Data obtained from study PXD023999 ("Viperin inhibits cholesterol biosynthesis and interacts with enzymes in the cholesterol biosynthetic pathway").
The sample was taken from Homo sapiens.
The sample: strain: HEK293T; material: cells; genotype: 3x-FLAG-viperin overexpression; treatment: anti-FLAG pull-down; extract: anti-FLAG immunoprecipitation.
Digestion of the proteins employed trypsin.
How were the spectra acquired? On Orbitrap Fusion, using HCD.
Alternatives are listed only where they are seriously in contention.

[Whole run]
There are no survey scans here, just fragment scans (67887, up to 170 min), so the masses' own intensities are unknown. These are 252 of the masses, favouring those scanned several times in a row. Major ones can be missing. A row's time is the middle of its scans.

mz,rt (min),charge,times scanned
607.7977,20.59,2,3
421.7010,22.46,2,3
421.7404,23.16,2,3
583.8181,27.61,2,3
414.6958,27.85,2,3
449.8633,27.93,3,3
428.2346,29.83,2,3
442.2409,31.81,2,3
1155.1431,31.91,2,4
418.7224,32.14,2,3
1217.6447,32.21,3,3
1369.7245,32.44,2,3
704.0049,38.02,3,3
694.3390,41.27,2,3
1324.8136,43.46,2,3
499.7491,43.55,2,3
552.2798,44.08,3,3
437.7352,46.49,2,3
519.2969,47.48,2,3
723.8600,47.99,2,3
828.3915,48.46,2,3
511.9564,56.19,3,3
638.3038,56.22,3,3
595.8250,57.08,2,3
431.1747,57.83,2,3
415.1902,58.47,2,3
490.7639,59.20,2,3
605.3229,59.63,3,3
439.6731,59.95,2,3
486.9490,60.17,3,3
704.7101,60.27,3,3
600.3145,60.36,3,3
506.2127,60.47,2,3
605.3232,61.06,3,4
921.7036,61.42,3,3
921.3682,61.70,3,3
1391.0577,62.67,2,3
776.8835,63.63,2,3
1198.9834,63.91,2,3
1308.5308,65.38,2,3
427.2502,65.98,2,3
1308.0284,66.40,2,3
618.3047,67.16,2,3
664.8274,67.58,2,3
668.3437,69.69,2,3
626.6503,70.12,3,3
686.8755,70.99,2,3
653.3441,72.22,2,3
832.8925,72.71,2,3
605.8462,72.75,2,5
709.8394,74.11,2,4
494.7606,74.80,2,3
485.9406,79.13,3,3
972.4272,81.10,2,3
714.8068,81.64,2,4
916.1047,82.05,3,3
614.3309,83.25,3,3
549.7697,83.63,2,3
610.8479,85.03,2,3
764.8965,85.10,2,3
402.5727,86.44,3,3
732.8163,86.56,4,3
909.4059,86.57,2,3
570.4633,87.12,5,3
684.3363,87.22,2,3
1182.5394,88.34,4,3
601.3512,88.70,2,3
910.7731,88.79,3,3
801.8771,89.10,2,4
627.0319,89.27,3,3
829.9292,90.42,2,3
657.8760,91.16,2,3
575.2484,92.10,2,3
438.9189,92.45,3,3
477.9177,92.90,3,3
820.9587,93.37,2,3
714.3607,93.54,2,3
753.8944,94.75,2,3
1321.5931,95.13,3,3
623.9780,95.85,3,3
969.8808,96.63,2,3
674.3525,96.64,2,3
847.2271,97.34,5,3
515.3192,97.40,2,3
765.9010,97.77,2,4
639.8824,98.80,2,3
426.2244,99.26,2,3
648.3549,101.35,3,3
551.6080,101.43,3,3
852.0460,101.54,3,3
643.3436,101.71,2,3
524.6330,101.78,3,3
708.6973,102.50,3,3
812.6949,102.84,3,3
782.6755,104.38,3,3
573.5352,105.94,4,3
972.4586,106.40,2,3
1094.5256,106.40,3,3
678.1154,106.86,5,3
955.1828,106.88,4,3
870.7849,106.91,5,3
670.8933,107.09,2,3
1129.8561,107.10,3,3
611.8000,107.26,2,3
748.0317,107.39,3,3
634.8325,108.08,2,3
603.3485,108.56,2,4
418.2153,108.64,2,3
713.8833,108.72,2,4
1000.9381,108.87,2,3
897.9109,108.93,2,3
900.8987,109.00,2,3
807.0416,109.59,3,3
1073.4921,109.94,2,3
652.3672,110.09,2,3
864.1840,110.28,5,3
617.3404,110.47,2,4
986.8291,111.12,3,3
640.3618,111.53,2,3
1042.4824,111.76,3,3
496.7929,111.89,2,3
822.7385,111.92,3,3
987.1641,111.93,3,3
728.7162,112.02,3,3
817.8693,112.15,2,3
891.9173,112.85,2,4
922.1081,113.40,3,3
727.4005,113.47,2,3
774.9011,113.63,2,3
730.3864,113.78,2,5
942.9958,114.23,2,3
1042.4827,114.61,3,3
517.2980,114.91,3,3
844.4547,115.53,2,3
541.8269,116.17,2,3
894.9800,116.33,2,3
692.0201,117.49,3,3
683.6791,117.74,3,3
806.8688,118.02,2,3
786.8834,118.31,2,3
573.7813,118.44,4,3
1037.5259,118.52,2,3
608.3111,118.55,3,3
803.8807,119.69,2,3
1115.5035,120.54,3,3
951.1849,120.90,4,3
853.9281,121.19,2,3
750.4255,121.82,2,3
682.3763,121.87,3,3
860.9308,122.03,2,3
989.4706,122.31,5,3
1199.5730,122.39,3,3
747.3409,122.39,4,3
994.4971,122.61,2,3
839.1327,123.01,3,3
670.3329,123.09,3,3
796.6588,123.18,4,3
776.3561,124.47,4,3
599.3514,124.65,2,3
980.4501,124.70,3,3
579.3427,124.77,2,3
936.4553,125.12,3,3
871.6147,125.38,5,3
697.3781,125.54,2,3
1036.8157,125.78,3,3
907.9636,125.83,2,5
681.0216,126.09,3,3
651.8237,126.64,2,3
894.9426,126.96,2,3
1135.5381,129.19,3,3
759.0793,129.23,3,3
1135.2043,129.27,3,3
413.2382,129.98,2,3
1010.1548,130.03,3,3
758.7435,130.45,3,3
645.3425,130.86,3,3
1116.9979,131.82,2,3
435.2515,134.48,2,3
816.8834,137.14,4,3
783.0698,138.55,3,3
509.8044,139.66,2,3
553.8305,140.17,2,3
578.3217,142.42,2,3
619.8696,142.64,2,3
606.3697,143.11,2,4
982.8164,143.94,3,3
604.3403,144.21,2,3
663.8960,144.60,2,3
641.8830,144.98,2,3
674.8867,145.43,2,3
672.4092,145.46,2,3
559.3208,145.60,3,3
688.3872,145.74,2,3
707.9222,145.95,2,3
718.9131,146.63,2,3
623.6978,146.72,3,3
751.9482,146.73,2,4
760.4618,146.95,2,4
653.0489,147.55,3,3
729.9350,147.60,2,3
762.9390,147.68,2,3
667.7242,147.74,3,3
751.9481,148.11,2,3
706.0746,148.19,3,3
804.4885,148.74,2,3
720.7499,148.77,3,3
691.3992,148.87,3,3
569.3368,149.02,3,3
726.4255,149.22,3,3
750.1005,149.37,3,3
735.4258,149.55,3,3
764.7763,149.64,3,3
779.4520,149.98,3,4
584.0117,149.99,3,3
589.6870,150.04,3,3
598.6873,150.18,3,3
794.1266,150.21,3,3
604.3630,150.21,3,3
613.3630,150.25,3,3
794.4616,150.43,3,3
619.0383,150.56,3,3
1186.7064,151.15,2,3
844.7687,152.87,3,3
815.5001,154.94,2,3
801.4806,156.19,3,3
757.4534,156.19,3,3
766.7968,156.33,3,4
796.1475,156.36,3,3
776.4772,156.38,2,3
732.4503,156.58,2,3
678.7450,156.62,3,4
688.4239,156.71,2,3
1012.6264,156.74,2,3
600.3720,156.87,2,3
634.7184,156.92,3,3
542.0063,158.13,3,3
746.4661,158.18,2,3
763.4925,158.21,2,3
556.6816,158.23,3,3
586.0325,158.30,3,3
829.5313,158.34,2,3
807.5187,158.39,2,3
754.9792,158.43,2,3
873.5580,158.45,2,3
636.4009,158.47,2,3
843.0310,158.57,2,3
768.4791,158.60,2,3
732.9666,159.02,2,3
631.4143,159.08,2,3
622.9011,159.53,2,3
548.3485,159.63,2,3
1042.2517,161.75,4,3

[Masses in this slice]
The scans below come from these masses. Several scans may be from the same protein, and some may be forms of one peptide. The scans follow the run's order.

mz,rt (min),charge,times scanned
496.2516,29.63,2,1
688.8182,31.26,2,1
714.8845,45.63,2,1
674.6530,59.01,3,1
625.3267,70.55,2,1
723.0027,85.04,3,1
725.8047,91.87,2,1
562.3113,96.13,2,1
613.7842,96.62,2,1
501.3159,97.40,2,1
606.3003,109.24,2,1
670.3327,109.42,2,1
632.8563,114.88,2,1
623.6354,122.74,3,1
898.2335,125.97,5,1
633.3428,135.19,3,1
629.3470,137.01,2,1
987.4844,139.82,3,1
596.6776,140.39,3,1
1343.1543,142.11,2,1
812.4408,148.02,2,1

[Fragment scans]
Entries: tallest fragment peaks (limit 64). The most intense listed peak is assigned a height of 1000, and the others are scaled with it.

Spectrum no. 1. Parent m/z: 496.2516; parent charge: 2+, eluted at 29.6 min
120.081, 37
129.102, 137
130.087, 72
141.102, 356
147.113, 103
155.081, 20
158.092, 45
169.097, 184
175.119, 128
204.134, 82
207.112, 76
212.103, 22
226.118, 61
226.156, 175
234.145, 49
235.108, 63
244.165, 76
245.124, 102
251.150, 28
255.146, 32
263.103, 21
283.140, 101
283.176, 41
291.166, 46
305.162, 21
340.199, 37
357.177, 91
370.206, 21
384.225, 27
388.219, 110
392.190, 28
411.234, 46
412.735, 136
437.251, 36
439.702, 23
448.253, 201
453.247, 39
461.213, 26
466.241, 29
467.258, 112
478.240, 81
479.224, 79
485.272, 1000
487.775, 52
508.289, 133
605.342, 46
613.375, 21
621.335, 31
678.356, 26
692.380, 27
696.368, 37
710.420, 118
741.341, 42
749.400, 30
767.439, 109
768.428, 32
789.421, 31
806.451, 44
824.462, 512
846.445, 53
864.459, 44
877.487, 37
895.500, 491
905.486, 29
Best match: unassigned

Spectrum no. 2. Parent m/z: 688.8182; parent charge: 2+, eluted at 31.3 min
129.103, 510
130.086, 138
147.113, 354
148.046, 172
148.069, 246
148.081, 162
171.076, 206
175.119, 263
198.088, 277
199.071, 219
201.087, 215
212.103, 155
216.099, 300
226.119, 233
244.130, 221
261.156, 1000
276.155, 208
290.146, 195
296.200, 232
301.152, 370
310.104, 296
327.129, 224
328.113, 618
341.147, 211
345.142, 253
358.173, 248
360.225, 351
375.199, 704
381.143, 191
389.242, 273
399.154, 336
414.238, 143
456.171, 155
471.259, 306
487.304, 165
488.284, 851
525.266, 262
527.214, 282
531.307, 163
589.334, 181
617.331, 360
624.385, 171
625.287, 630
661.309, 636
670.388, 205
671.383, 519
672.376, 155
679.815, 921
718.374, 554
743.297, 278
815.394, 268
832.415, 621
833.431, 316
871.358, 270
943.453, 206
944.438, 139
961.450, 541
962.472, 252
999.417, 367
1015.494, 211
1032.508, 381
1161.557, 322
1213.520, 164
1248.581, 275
Best match: QSEAENTEQVNK
ID confidence: 0.99
Other possibilities: none in contention
Protein: Protein FAM114A2 (FAM114A2, Q9NRY5)
Peak assignments:
147.113  y1
261.156  y2
360.225  y3
488.284  y4
617.331  y5
718.374  y6
832.415  y7
961.450  y8
1032.508  y9
1161.557  y10
1248.581  y11
216.099  b2
345.142  b3
129.103  y1-H2O
130.086  y1-NH3
244.130  y2-NH3
471.259  y4-NH3
815.394  y7-NH3
943.453  y8-H2O
944.438  y8-NH3
198.088  b2-H2O
199.071  b2-NH3
327.129  b3-H2O
328.113  b3-NH3
399.154  b4-NH3
527.214  b5-H2O
743.297  b7-NH3
871.358  b8-H2O
999.417  b9-H2O
1213.520  b11-NH3
679.815  parent-H2O^2
201.087  int EA

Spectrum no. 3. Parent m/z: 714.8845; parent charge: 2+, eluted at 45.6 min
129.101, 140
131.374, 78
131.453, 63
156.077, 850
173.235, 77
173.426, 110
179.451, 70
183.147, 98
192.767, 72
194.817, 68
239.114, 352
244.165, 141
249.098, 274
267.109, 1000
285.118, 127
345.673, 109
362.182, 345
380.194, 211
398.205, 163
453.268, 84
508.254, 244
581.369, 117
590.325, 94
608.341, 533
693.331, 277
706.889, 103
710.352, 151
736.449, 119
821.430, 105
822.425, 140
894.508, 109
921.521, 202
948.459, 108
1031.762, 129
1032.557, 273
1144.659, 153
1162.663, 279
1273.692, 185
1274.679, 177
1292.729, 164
Best match: HELQGQKPLLEH
ID confidence: 0.99
Other possibilities: none in contention
Protein: Protein FAM114A2 (FAM114A2, Q9NRY5)
Peak assignments:
156.077  y1
285.118  y2
398.205  y3
608.341  y5
736.449  y6
921.521  y8
1162.663  y10
267.109  b2
380.194  b3
508.254  b4
693.331  b6
821.430  b7
1144.659  b10
1273.692  b11
590.325  y5-H2O
1032.557  y9-NH3
1274.679  y11-NH3
249.098  b2-H2O
362.182  b3-H2O
239.114  a2

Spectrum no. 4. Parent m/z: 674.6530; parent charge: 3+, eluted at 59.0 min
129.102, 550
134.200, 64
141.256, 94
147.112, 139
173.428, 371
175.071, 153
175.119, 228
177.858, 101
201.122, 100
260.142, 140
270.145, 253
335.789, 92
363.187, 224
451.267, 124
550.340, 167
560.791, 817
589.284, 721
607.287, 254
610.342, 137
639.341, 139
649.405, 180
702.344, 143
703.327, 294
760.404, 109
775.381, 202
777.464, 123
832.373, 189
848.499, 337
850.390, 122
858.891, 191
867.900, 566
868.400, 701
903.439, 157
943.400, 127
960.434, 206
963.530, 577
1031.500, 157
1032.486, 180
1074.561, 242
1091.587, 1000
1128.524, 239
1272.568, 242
Best match: SSLPLDHGSPAQENPESEK
ID confidence: 0.99
Other possibilities: none in contention
Protein: DENN domain-containing protein 4C (DENND4C, Q5VZ89)
Peak assignments:
147.112  y1
363.187  y3
589.284  y5
703.327  y6
832.373  y7
960.434  y8
1128.524  y10
1272.568  y12
867.900  y16^2
175.071  b2
129.102  y1-H2O
943.400  y8-NH3
858.891  y16-H2O^2
270.145  b3-H2O
607.287  int PLDHGS
868.400  y16^2 isotope

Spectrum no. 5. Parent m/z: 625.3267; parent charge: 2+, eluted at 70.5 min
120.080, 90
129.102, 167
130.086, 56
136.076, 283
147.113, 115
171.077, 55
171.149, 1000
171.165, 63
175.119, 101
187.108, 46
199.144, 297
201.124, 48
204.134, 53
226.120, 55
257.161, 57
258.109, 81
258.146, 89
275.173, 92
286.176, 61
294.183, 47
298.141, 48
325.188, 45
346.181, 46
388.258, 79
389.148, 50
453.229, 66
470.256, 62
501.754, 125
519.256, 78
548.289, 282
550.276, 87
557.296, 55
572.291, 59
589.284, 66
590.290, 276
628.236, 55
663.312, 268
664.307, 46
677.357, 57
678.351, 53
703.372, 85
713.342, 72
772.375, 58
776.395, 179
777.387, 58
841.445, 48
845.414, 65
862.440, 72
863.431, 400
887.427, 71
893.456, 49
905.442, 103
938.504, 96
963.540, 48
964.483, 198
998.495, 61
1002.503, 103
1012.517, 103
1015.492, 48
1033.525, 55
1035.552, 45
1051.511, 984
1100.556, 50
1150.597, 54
Best match: VVSTSLDC[Carbamidomethyl]LQK
ID confidence: 0.99
Other possibilities: none in contention
Protein: Brefeldin A-inhibited guanine nucleotide-exchange protein 2 (ARFGEF2, Q9Y6D5)
Peak assignments:
147.113  y1
275.173  y2
388.258  y3
548.289  y4
663.312  y5
776.395  y6
863.431  y7
964.483  y8
1051.511  y9
1150.597  y10
199.144  b2
286.176  b3
129.102  y1-H2O
130.086  y1-NH3
257.161  y2-H2O
258.146  y2-NH3
845.414  y7-H2O
171.149  a2
187.108  int VS
201.124  int SL
389.148  int LDC[Carbamidomethyl]

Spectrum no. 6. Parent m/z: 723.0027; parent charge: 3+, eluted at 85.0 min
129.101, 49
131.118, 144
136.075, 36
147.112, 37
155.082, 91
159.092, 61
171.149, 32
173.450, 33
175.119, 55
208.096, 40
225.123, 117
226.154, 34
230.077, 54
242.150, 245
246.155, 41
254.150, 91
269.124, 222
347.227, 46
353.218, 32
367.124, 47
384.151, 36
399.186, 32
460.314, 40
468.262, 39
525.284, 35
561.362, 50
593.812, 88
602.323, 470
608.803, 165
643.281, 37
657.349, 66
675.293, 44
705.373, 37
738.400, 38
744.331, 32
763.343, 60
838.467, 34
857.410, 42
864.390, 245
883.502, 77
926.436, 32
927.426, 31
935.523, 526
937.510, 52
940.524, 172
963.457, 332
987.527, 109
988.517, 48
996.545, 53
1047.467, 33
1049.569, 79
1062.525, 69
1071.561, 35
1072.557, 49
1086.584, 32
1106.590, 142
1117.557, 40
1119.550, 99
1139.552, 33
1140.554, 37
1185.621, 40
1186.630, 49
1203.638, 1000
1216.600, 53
Best match: [Gln->pyro-Glu]-QSLSSADNLESDAQGHQVAAR
ID confidence: 0.85
Other possibilities: none in contention
Protein: Brefeldin A-inhibited guanine nucleotide-exchange protein 2 (ARFGEF2, Q9Y6D5)
Peak assignments:
175.119  y1
246.155  y2
738.400  y7
1139.552  y11
399.186  b4
1140.554  y11 isotope

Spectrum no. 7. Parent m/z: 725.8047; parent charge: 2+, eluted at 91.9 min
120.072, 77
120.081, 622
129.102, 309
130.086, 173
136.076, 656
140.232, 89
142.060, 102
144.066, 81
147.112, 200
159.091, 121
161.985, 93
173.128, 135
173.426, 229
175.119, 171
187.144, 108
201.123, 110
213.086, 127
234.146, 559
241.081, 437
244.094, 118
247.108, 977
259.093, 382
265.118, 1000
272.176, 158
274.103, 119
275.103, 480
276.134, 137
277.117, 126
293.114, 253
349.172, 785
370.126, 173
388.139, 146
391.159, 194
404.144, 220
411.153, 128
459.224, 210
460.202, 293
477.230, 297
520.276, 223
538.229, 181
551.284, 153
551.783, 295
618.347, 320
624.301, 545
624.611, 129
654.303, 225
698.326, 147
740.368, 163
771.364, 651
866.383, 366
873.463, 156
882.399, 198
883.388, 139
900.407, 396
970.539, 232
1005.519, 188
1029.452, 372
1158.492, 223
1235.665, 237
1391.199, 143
Best match: EYEEEFFQN[Deamidated]SK
ID confidence: 0.99
Other possibilities: none in contention
Protein: Dynamin-like GTPase OPA1, mitochondrial (OPA1, O60313)
Peak assignments:
147.112  y1
234.146  y2
349.172  y3
477.230  y4
624.301  y5
771.364  y6
900.407  y7
1029.452  y8
1158.492  y9
293.114  b2
129.102  y1-H2O
130.086  y1-NH3
459.224  y4-H2O
460.202  y4-NH3
882.399  y7-H2O
883.388  y7-NH3
275.103  b2-H2O
404.144  b3-H2O
265.118  a2
241.081  int EE-H2O
244.094  int QN[Deamidated]
259.093  int EE
276.134  int FQ
277.117  int EF
391.159  int FQN[Deamidated]
538.229  int FFQN[Deamidated]
120.081  imm F
136.076  imm Y

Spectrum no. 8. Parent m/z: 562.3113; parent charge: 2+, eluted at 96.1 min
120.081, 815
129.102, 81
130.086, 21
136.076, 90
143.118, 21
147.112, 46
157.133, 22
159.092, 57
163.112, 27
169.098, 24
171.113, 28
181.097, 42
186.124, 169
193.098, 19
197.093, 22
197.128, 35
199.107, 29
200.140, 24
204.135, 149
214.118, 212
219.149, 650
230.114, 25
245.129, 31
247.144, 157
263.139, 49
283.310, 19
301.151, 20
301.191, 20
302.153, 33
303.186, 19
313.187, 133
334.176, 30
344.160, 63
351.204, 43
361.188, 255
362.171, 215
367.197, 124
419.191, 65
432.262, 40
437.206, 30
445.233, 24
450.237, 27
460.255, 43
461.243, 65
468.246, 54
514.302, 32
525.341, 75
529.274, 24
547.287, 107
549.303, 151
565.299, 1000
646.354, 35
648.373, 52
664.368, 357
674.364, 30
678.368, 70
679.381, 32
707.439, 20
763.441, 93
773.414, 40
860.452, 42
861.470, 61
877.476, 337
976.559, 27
Best match: FVNVVP[Oxidation]TFGK
ID confidence: 0.35
Other possibilities: none in contention
Protein: Ubiquitin-like FUBI-ribosomal protein eS30 fusion protein (FAU, P62861), if the peptide is right
Peak assignments:
147.112  y1
204.135  y2
351.204  y3
565.299  y5
664.368  y6
763.441  y7
877.476  y8
976.559  y9
247.144  b2
361.188  b3
460.255  b4
773.414  b7
129.102  y1-H2O
130.086  y1-NH3
186.124  y2-H2O
334.176  y3-NH3
547.287  y5-H2O
646.354  y6-H2O
860.452  y8-NH3
344.160  b3-NH3
219.149  a2
432.262  a4
214.118  int VN
313.187  int VNV
362.171  int P[Oxidation]TF
419.191  int P[Oxidation]TFG
461.243  int VP[Oxidation]TF
120.081  imm F

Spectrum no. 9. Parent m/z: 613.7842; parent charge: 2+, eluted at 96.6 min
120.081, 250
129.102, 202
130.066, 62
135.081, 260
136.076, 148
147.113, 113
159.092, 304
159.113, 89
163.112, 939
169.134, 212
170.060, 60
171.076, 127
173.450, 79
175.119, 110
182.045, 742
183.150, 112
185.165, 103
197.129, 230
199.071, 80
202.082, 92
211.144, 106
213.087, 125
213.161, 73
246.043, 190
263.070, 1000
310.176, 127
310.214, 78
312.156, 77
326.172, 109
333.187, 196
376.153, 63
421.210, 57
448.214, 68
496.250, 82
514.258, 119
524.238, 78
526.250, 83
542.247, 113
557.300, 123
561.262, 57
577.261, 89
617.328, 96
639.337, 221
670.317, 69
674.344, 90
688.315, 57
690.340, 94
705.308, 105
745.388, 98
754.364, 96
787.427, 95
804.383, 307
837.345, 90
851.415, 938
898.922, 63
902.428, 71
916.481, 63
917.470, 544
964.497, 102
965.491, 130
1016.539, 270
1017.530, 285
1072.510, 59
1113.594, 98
Best match: DM[Oxidation]IPDLSEYK
ID confidence: 0.99
Other possibilities: none in contention
Protein: Dynamin-like GTPase OPA1, mitochondrial (OPA1, O60313)
Peak assignments:
147.113  y1
310.176  y2
526.250  y4
639.337  y5
754.364  y6
851.415  y7
964.497  y8
263.070  b2
376.153  b3
129.102  y1-H2O
421.210  y3-H2O
199.071  b2-CH4SO
312.156  b3-CH4SO
524.238  b5-CH4SO
326.172  int IPD
542.247  int PDLSE
705.308  int PDLSEY
136.076  imm Y

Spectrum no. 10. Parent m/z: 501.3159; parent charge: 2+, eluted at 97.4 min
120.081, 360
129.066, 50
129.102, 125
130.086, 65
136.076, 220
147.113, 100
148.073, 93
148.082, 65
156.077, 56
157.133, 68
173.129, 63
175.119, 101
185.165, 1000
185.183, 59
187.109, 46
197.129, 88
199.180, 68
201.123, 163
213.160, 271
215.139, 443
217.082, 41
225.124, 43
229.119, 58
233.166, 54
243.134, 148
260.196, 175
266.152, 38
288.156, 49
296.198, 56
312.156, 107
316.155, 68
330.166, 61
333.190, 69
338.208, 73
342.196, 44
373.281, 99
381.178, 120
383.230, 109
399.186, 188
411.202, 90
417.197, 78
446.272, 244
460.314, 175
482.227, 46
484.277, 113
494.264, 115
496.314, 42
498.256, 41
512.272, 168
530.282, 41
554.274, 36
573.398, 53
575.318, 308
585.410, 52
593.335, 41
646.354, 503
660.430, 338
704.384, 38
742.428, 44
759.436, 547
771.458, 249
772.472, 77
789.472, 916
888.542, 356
Best match: IVESLSLLK
ID confidence: 0.99
Other possibilities: none in contention
Protein: Dynamin-like GTPase OPA1, mitochondrial (OPA1, O60313)
Peak assignments:
147.113  y1
260.196  y2
373.281  y3
460.314  y4
573.398  y5
660.430  y6
789.472  y7
888.542  y8
213.160  b2
742.428  b7
129.102  y1-H2O
130.086  y1-NH3
771.458  y7-H2O
185.165  a2
288.156  int SLS
312.156  int ESL-H2O
330.166  int ESL
417.197  int ESLS

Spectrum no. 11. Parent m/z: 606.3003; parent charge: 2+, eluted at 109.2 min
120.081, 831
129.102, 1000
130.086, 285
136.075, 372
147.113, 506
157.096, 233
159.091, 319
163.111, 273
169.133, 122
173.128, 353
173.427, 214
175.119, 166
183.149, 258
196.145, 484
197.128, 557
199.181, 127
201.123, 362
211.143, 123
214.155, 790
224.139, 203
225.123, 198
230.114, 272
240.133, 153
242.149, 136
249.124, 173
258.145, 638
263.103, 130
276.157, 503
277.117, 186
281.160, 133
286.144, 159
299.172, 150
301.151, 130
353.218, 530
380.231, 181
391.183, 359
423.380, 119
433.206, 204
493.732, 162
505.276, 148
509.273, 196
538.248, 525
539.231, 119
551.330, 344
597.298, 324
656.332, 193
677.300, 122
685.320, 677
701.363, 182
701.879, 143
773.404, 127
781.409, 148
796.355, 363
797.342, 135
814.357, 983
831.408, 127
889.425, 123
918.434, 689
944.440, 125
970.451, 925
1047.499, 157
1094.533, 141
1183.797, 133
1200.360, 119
Best match: QLGVEFFDEK
ID confidence: 0.99
Other possibilities: none in contention
Protein: Serine/threonine-protein phosphatase 2A 65 kDa regulatory subunit A alpha isoform (PPP2R1A, P30153) (or a close relative)
Peak assignments:
147.113  y1
276.157  y2
391.183  y3
538.248  y4
685.320  y5
814.357  y6
970.451  y8
242.149  b2
299.172  b3
129.102  y1-H2O
130.086  y1-NH3
258.145  y2-H2O
796.355  y6-H2O
797.342  y6-NH3
224.139  b2-H2O
225.123  b2-NH3
281.160  b3-H2O
380.231  b4-H2O
509.273  b5-H2O
918.434  b8-H2O
214.155  a2
597.298  parent-H2O^2
157.096  int GV
249.124  int EF-CO
263.103  int FD
277.117  int EF
433.206  int GVEF
120.081  imm F

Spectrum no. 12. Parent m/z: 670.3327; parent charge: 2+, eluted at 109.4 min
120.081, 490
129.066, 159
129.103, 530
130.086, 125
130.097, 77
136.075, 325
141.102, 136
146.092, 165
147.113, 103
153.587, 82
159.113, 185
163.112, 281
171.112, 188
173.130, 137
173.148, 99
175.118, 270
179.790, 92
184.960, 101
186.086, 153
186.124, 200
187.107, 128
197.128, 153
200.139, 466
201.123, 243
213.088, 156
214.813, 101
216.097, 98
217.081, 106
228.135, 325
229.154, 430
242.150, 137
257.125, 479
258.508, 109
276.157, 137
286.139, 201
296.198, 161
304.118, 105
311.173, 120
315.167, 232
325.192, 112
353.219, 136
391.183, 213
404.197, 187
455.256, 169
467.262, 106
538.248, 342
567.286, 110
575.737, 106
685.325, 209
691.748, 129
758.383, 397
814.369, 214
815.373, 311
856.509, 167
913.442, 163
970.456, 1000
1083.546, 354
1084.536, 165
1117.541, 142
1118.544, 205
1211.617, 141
Compared with scan 11, the neutral mass is about 128.06 Da heavier. Recurring here: scan 11's y1, y2, y3, y4, y5, y6 and y8.
Best match: AGQLGVEFFDEK
ID confidence: 0.99
Other possibilities: none in contention
Protein: Serine/threonine-protein phosphatase 2A 65 kDa regulatory subunit A alpha isoform (PPP2R1A, P30153) (or a close relative)
Peak assignments:
147.113  y1
276.157  y2
391.183  y3
538.248  y4
685.325  y5
814.369  y6
913.442  y7
970.456  y8
1083.546  y9
1211.617  y10
129.066  b2
257.125  b3
129.103  y1-H2O
130.086  y1-NH3
286.139  int GVE
120.081  imm F

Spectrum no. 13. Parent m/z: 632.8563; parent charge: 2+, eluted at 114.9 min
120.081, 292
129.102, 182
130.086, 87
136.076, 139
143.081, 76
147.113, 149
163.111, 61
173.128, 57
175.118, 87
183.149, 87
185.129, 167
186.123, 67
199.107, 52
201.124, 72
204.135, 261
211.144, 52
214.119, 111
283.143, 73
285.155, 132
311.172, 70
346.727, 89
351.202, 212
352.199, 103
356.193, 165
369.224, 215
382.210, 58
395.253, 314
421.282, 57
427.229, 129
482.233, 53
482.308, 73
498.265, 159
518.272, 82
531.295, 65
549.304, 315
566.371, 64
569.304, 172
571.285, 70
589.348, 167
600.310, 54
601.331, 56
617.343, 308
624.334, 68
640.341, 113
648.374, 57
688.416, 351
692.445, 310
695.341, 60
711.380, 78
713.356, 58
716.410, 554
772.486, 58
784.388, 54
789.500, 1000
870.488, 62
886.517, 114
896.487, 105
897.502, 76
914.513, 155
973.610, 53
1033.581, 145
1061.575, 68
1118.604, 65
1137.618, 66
Best match: RFVN[Deamidated]VVPTFGK
ID confidence: 0.90
Other possibilities: none in contention
Protein: Ubiquitin-like FUBI-ribosomal protein eS30 fusion protein (FAU, P62861)
Peak assignments:
147.113  y1
204.135  y2
351.202  y3
549.304  y5
648.374  y6
518.272  b4
617.343  b5
716.410  b6
914.513  b8
1061.575  b9
531.295  b9^2
1118.604  b10
129.102  y1-H2O
130.086  y1-NH3
186.123  y2-H2O
600.310  b5-NH3
589.348  a5
688.416  a6
886.517  a8
1033.581  a9
120.081  imm F

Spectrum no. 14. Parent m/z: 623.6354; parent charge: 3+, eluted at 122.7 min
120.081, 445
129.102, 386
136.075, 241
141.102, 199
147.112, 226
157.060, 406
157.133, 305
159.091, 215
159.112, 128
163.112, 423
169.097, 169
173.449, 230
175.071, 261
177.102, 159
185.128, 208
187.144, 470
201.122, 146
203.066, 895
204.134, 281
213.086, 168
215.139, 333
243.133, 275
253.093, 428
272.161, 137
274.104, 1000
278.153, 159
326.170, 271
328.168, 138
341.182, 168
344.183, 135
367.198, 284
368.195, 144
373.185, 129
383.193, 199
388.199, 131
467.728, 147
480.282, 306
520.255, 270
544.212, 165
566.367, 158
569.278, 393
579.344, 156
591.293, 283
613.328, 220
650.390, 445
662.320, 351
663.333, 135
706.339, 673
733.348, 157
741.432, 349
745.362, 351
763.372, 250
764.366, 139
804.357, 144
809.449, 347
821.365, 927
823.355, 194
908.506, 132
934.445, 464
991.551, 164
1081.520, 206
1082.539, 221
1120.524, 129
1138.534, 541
Best match: not identified
Seems to contain ions of: DHPAVAATLNNLAVLYGK, 3+, precursor 623.01. Ions: y1 147.112, y2 204.134, b2 253.093, y3 367.198, y4 480.282, b5 520.255, b6 591.293, y6 650.390, b8 763.372, y9 991.551

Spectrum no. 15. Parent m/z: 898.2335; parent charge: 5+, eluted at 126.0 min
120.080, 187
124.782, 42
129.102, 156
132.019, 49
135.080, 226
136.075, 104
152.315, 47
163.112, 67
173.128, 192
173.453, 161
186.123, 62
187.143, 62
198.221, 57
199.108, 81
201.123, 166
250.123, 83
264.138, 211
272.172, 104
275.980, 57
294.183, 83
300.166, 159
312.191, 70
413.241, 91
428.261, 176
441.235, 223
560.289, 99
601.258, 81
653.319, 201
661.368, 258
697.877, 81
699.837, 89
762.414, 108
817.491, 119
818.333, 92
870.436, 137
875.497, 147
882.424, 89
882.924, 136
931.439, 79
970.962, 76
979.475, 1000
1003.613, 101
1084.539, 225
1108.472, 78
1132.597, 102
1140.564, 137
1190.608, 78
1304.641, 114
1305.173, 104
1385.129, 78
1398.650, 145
Best match: SLFGDDEKETGEESEIIPTLEPLPPHEVPGHQSVFMNEPR
ID confidence: 0.60
Other possibilities: none in contention
Protein: Cleavage and polyadenylation specificity factor subunit 2 (CPSF2, Q9P2I0), if the peptide is right
Peak assignments:
272.172  y2
979.475  y8
1398.650  y12
699.837  y12^2
882.424  y15^2
653.319  y17^3
1084.539  y19^2
1304.641  y23^2
201.123  b2
970.962  y17-NH3^2
1140.564  y20-NH3^2
818.333  b15-H2O^2
931.439  b17-H2O^2
173.128  a2
199.108  int PT
294.183  int IPT-H2O
312.191  int IPT
441.235  int PTLE
120.080  imm F
882.924  y15^2 isotope

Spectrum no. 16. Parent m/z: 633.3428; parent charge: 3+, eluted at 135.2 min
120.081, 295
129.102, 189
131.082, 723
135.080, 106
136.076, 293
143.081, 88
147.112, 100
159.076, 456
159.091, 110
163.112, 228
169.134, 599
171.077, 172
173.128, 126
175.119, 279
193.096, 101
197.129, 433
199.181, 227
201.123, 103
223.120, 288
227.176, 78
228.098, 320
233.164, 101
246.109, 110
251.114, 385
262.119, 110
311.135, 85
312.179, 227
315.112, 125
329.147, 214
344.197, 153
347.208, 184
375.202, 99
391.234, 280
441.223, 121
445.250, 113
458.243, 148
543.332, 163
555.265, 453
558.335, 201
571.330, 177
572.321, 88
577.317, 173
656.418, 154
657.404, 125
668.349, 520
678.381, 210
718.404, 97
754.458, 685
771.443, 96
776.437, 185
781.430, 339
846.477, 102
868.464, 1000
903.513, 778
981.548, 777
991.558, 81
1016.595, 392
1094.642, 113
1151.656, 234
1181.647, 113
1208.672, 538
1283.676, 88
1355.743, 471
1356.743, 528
Best match: SASTPVFGGILSLINEHR
ID confidence: 0.99
Other possibilities: none in contention
Protein: Tripeptidyl-peptidase 1 (TPP1, O14773)
Peak assignments:
175.119  y1
312.179  y2
441.223  y3
555.265  y4
668.349  y5
781.430  y6
868.464  y7
981.548  y8
1094.642  y9
1151.656  y10
1208.672  y11
1355.743  y12
678.381  y12^2
776.437  y14^2
159.076  b2
246.109  b3
228.098  b3-H2O
329.147  b4-H2O
131.082  a2
169.134  int PV-CO
173.128  int LS-CO
197.129  int PV
199.181  int IL-CO
201.123  int LS
227.176  int IL
262.119  int FGG
344.197  int PVF
375.202  int FGGI
458.243  int PVFGG
120.081  imm F
1356.743  y12 isotope

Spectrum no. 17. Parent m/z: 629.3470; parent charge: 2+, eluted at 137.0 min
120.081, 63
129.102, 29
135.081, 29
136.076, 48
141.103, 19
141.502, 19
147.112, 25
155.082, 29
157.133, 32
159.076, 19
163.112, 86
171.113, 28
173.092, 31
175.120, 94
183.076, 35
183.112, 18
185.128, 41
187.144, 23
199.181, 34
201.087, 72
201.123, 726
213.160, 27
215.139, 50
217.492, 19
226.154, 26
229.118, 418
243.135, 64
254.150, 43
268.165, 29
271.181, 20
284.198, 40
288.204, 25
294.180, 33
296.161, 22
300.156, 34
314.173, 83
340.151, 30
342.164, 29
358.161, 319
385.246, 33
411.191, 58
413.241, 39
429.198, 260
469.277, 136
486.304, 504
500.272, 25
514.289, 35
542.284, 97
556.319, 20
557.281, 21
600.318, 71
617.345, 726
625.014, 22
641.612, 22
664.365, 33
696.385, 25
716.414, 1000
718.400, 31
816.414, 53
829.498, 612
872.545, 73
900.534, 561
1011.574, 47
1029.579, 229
Best match: DLEALVMPTLR
ID confidence: 0.99
Other possibilities: none in contention
Protein: Serine/threonine-protein phosphatase 2A 65 kDa regulatory subunit A alpha isoform (PPP2R1A, P30153)
Peak assignments:
175.120  y1
288.204  y2
486.304  y4
617.345  y5
716.414  y6
829.498  y7
900.534  y8
1029.579  y9
229.118  b2
358.161  b3
429.198  b4
542.284  b5
469.277  y4-NH3
600.318  y5-NH3
1011.574  y9-H2O
340.151  b3-H2O
411.191  b4-H2O
201.123  a2
514.289  a5
157.133  int AL-CO
173.092  int EA-CO
183.076  int EA-H2O
185.128  int AL
187.144  int TL-CO
201.087  int EA
213.160  int LV
215.139  int TL
243.135  int LE
284.198  int ALV
296.161  int LEA-H2O
314.173  int LEA
413.241  int EALV

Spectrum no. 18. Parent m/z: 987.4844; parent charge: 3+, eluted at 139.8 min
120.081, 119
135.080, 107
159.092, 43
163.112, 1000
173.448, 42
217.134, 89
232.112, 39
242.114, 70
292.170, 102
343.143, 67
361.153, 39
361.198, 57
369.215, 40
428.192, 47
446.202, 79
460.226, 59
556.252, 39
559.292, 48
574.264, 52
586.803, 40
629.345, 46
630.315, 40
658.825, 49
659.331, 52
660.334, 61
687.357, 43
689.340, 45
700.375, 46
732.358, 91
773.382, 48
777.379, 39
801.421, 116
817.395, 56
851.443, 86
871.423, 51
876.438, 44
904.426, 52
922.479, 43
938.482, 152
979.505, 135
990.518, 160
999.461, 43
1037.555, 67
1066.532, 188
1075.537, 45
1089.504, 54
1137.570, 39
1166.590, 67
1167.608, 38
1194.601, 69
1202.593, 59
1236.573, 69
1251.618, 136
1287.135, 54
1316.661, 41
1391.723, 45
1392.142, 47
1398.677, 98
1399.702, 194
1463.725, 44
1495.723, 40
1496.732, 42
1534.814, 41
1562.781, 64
Best match: QEQPSRNSSLLEPQKSGNNETFTPNR as its M+2 isotope
ID confidence: 0.60
Other possibilities: none in contention
Protein: Mis18-binding protein 1 (MIS18BP1, Q6P0N0), if the peptide is right
Peak assignments:
1236.573  y11
1287.135  b23^2
120.081  imm F

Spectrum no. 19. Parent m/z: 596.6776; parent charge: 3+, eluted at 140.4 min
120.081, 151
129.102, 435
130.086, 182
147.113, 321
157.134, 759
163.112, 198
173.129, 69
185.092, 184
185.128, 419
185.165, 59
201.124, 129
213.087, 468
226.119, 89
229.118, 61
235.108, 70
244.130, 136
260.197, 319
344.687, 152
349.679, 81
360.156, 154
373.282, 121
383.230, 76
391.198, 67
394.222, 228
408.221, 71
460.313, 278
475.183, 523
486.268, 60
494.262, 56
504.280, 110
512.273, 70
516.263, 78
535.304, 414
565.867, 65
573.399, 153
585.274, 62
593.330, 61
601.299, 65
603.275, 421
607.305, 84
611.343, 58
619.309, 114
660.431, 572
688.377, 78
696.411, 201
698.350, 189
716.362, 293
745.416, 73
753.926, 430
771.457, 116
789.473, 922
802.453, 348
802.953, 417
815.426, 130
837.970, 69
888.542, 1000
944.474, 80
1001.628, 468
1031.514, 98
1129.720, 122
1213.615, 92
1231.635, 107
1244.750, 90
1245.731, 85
Relative to scan 10, this peptide measures about 786.39 Da heavier. Recurring here: that scan's y1, y2, y3, y4, y5, y6, y7 and y8.
Best match: LAPDFDKIVESLSLLK
ID confidence: 0.99
Other possibilities: none in contention
Protein: Dynamin-like GTPase OPA1, mitochondrial (OPA1, O60313)
Peak assignments:
147.113  y1
260.197  y2
373.282  y3
460.313  y4
573.399  y5
660.431  y6
789.473  y7
888.542  y8
1001.628  y9
1129.720  y10
1244.750  y11
696.411  y12^2
753.926  y13^2
802.453  y14^2
535.304  y14^3
837.970  y15^2
185.128  b2
129.102  y1-H2O
130.086  y1-NH3
771.457  y7-H2O
745.416  y13-NH3^2
157.134  a2
173.129  int SL-CO
185.092  int PD-CO
201.124  int SL
213.087  int PD
229.118  int VE
244.130  int DK
360.156  int PDF
391.198  int FDK
475.183  int PDFD
504.280  int FDKI
603.275  int PDFDK
716.362  int PDFDKI
120.081  imm F
802.953  y14^2 isotope

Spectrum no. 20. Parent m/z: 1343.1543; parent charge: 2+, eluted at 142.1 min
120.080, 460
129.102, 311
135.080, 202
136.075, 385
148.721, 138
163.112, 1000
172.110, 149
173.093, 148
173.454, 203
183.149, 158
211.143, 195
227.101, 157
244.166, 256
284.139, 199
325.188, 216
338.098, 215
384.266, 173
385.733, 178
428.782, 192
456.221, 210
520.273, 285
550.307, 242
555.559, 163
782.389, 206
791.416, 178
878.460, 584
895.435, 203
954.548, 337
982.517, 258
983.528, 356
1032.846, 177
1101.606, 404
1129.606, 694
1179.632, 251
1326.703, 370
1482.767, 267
Best match: ENENSSPVAGAFGVFSTISTAVQSTGK
ID confidence: 0.60
Other possibilities: none in contention
Protein: Protein FAM114A2 (FAM114A2, Q9NRY5), if the peptide is right
Peak assignments:
520.273  y5
791.416  y8
878.460  y9
1179.632  y12
1326.703  y13
1482.767  y15
129.102  y1-H2O
325.188  int PVAG
120.080  imm F

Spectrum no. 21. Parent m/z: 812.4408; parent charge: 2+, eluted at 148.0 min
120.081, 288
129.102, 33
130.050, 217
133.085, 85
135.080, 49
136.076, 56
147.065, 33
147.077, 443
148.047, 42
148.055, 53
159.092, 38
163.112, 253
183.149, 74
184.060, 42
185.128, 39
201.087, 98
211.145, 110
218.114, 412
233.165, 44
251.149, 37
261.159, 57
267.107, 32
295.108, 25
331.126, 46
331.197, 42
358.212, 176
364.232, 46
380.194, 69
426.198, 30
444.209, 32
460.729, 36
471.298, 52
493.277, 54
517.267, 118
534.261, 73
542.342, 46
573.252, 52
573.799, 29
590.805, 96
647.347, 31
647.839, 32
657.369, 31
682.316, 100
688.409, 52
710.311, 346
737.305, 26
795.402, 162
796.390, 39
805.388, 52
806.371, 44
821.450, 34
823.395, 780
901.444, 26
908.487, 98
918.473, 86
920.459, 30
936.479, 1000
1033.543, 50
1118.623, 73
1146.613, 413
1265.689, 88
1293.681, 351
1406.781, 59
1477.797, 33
Best match: DNTIEHLLPLFLAQ
ID confidence: 0.99
Other possibilities: none in contention
Protein: Serine/threonine-protein phosphatase 2A 65 kDa regulatory subunit A alpha isoform (PPP2R1A, P30153)
Peak assignments:
147.077  y1
218.114  y2
331.197  y3
688.409  y6
331.126  b3
444.209  b4
573.252  b5
710.311  b6
823.395  b7
936.479  b8
1033.543  b9
517.267  b9^2
1146.613  b10
1293.681  b11
647.347  b11^2
1406.781  b12
1477.797  b13
130.050  y1-NH3
201.087  y2-NH3
426.198  b4-H2O
805.388  b7-H2O
806.371  b7-NH3
918.473  b8-H2O
682.316  a6
795.402  a7
908.487  a8
1118.623  a10
1265.689  a11
183.149  int LP-CO
185.128  int LA
211.145  int LP
233.165  int LF-CO
251.149  int HL
261.159  int LF
267.107  int EH
358.212  int PLF
364.232  int HLL
380.194  int IEH
471.298  int LPLF
493.277  int IEHL
120.081  imm F

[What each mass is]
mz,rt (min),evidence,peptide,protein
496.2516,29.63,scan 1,unknown,-
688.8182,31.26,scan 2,QSEAENTEQVNK,FAM114A2
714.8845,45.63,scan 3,HELQGQKPLLEH,FAM114A2
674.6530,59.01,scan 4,SSLPLDHGSPAQENPESEK,DENND4C
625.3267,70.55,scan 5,VVSTSLDC[Carbamidomethyl]LQK,ARFGEF2
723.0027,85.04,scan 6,[Gln->pyro-Glu]-QSLSSADNLESDAQGHQVAAR,ARFGEF2
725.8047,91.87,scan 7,EYEEEFFQN[Deamidated]SK,OPA1
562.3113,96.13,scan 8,FVNVVP[Oxidation]TFGK (only a guess),"FAU, if the peptide is right"
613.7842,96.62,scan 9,DM[Oxidation]IPDLSEYK,OPA1
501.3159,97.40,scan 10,IVESLSLLK,OPA1
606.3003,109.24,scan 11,QLGVEFFDEK,PPP2R1A (or a close relative)
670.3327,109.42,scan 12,AGQLGVEFFDEK,PPP2R1A (or a close relative)
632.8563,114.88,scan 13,RFVN[Deamidated]VVPTFGK,FAU
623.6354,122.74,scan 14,unknown,-
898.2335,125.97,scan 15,SLFGDDEKETGEESEIIPTLEPLPPHEVPGHQSVFMNEPR (uncertain),"CPSF2, if the peptide is right"
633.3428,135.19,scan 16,SASTPVFGGILSLINEHR,TPP1
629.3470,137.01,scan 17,DLEALVMPTLR,PPP2R1A
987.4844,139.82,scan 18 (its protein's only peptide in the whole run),QEQPSRNSSLLEPQKSGNNETFTPNR as its M+2 isotope (uncertain),"MIS18BP1, if the peptide is right (rests on one peptide)"
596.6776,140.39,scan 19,LAPDFDKIVESLSLLK,OPA1
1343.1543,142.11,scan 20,ENENSSPVAGAFGVFSTISTAVQSTGK (uncertain),"FAM114A2, if the peptide is right"
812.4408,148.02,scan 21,DNTIEHLLPLFLAQ,PPP2R1A

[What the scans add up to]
- Scans 2 and 3: 2 peptides of Protein FAM114A2 (FAM114A2, Q9NRY5). These scans cover residues 357-368 and 494-505 of its 505 residues. Scan 20 may belong here too.
- Scans 5 and 6: 2 peptides of Brefeldin A-inhibited guanine nucleotide-exchange protein 2 (ARFGEF2, Q9Y6D5). These scans cover residues 83-93 and 345-365 of its 1785 residues.
- Scans 7, 9, 10 and 19: 4 peptides of Dynamin-like GTPase OPA1, mitochondrial (OPA1, O60313). These scans cover residues 124-133, 165-180 and 517-527 of its 960 residues.
- Scans 11, 12, 17 and 21: 4 peptides of Serine/threonine-protein phosphatase 2A 65 kDa regulatory subunit A alpha isoform (PPP2R1A, P30153). These scans cover residues 239-249, 359-372 and 431-442 of its 589 residues. 2 of the peptides could also come from a close relative.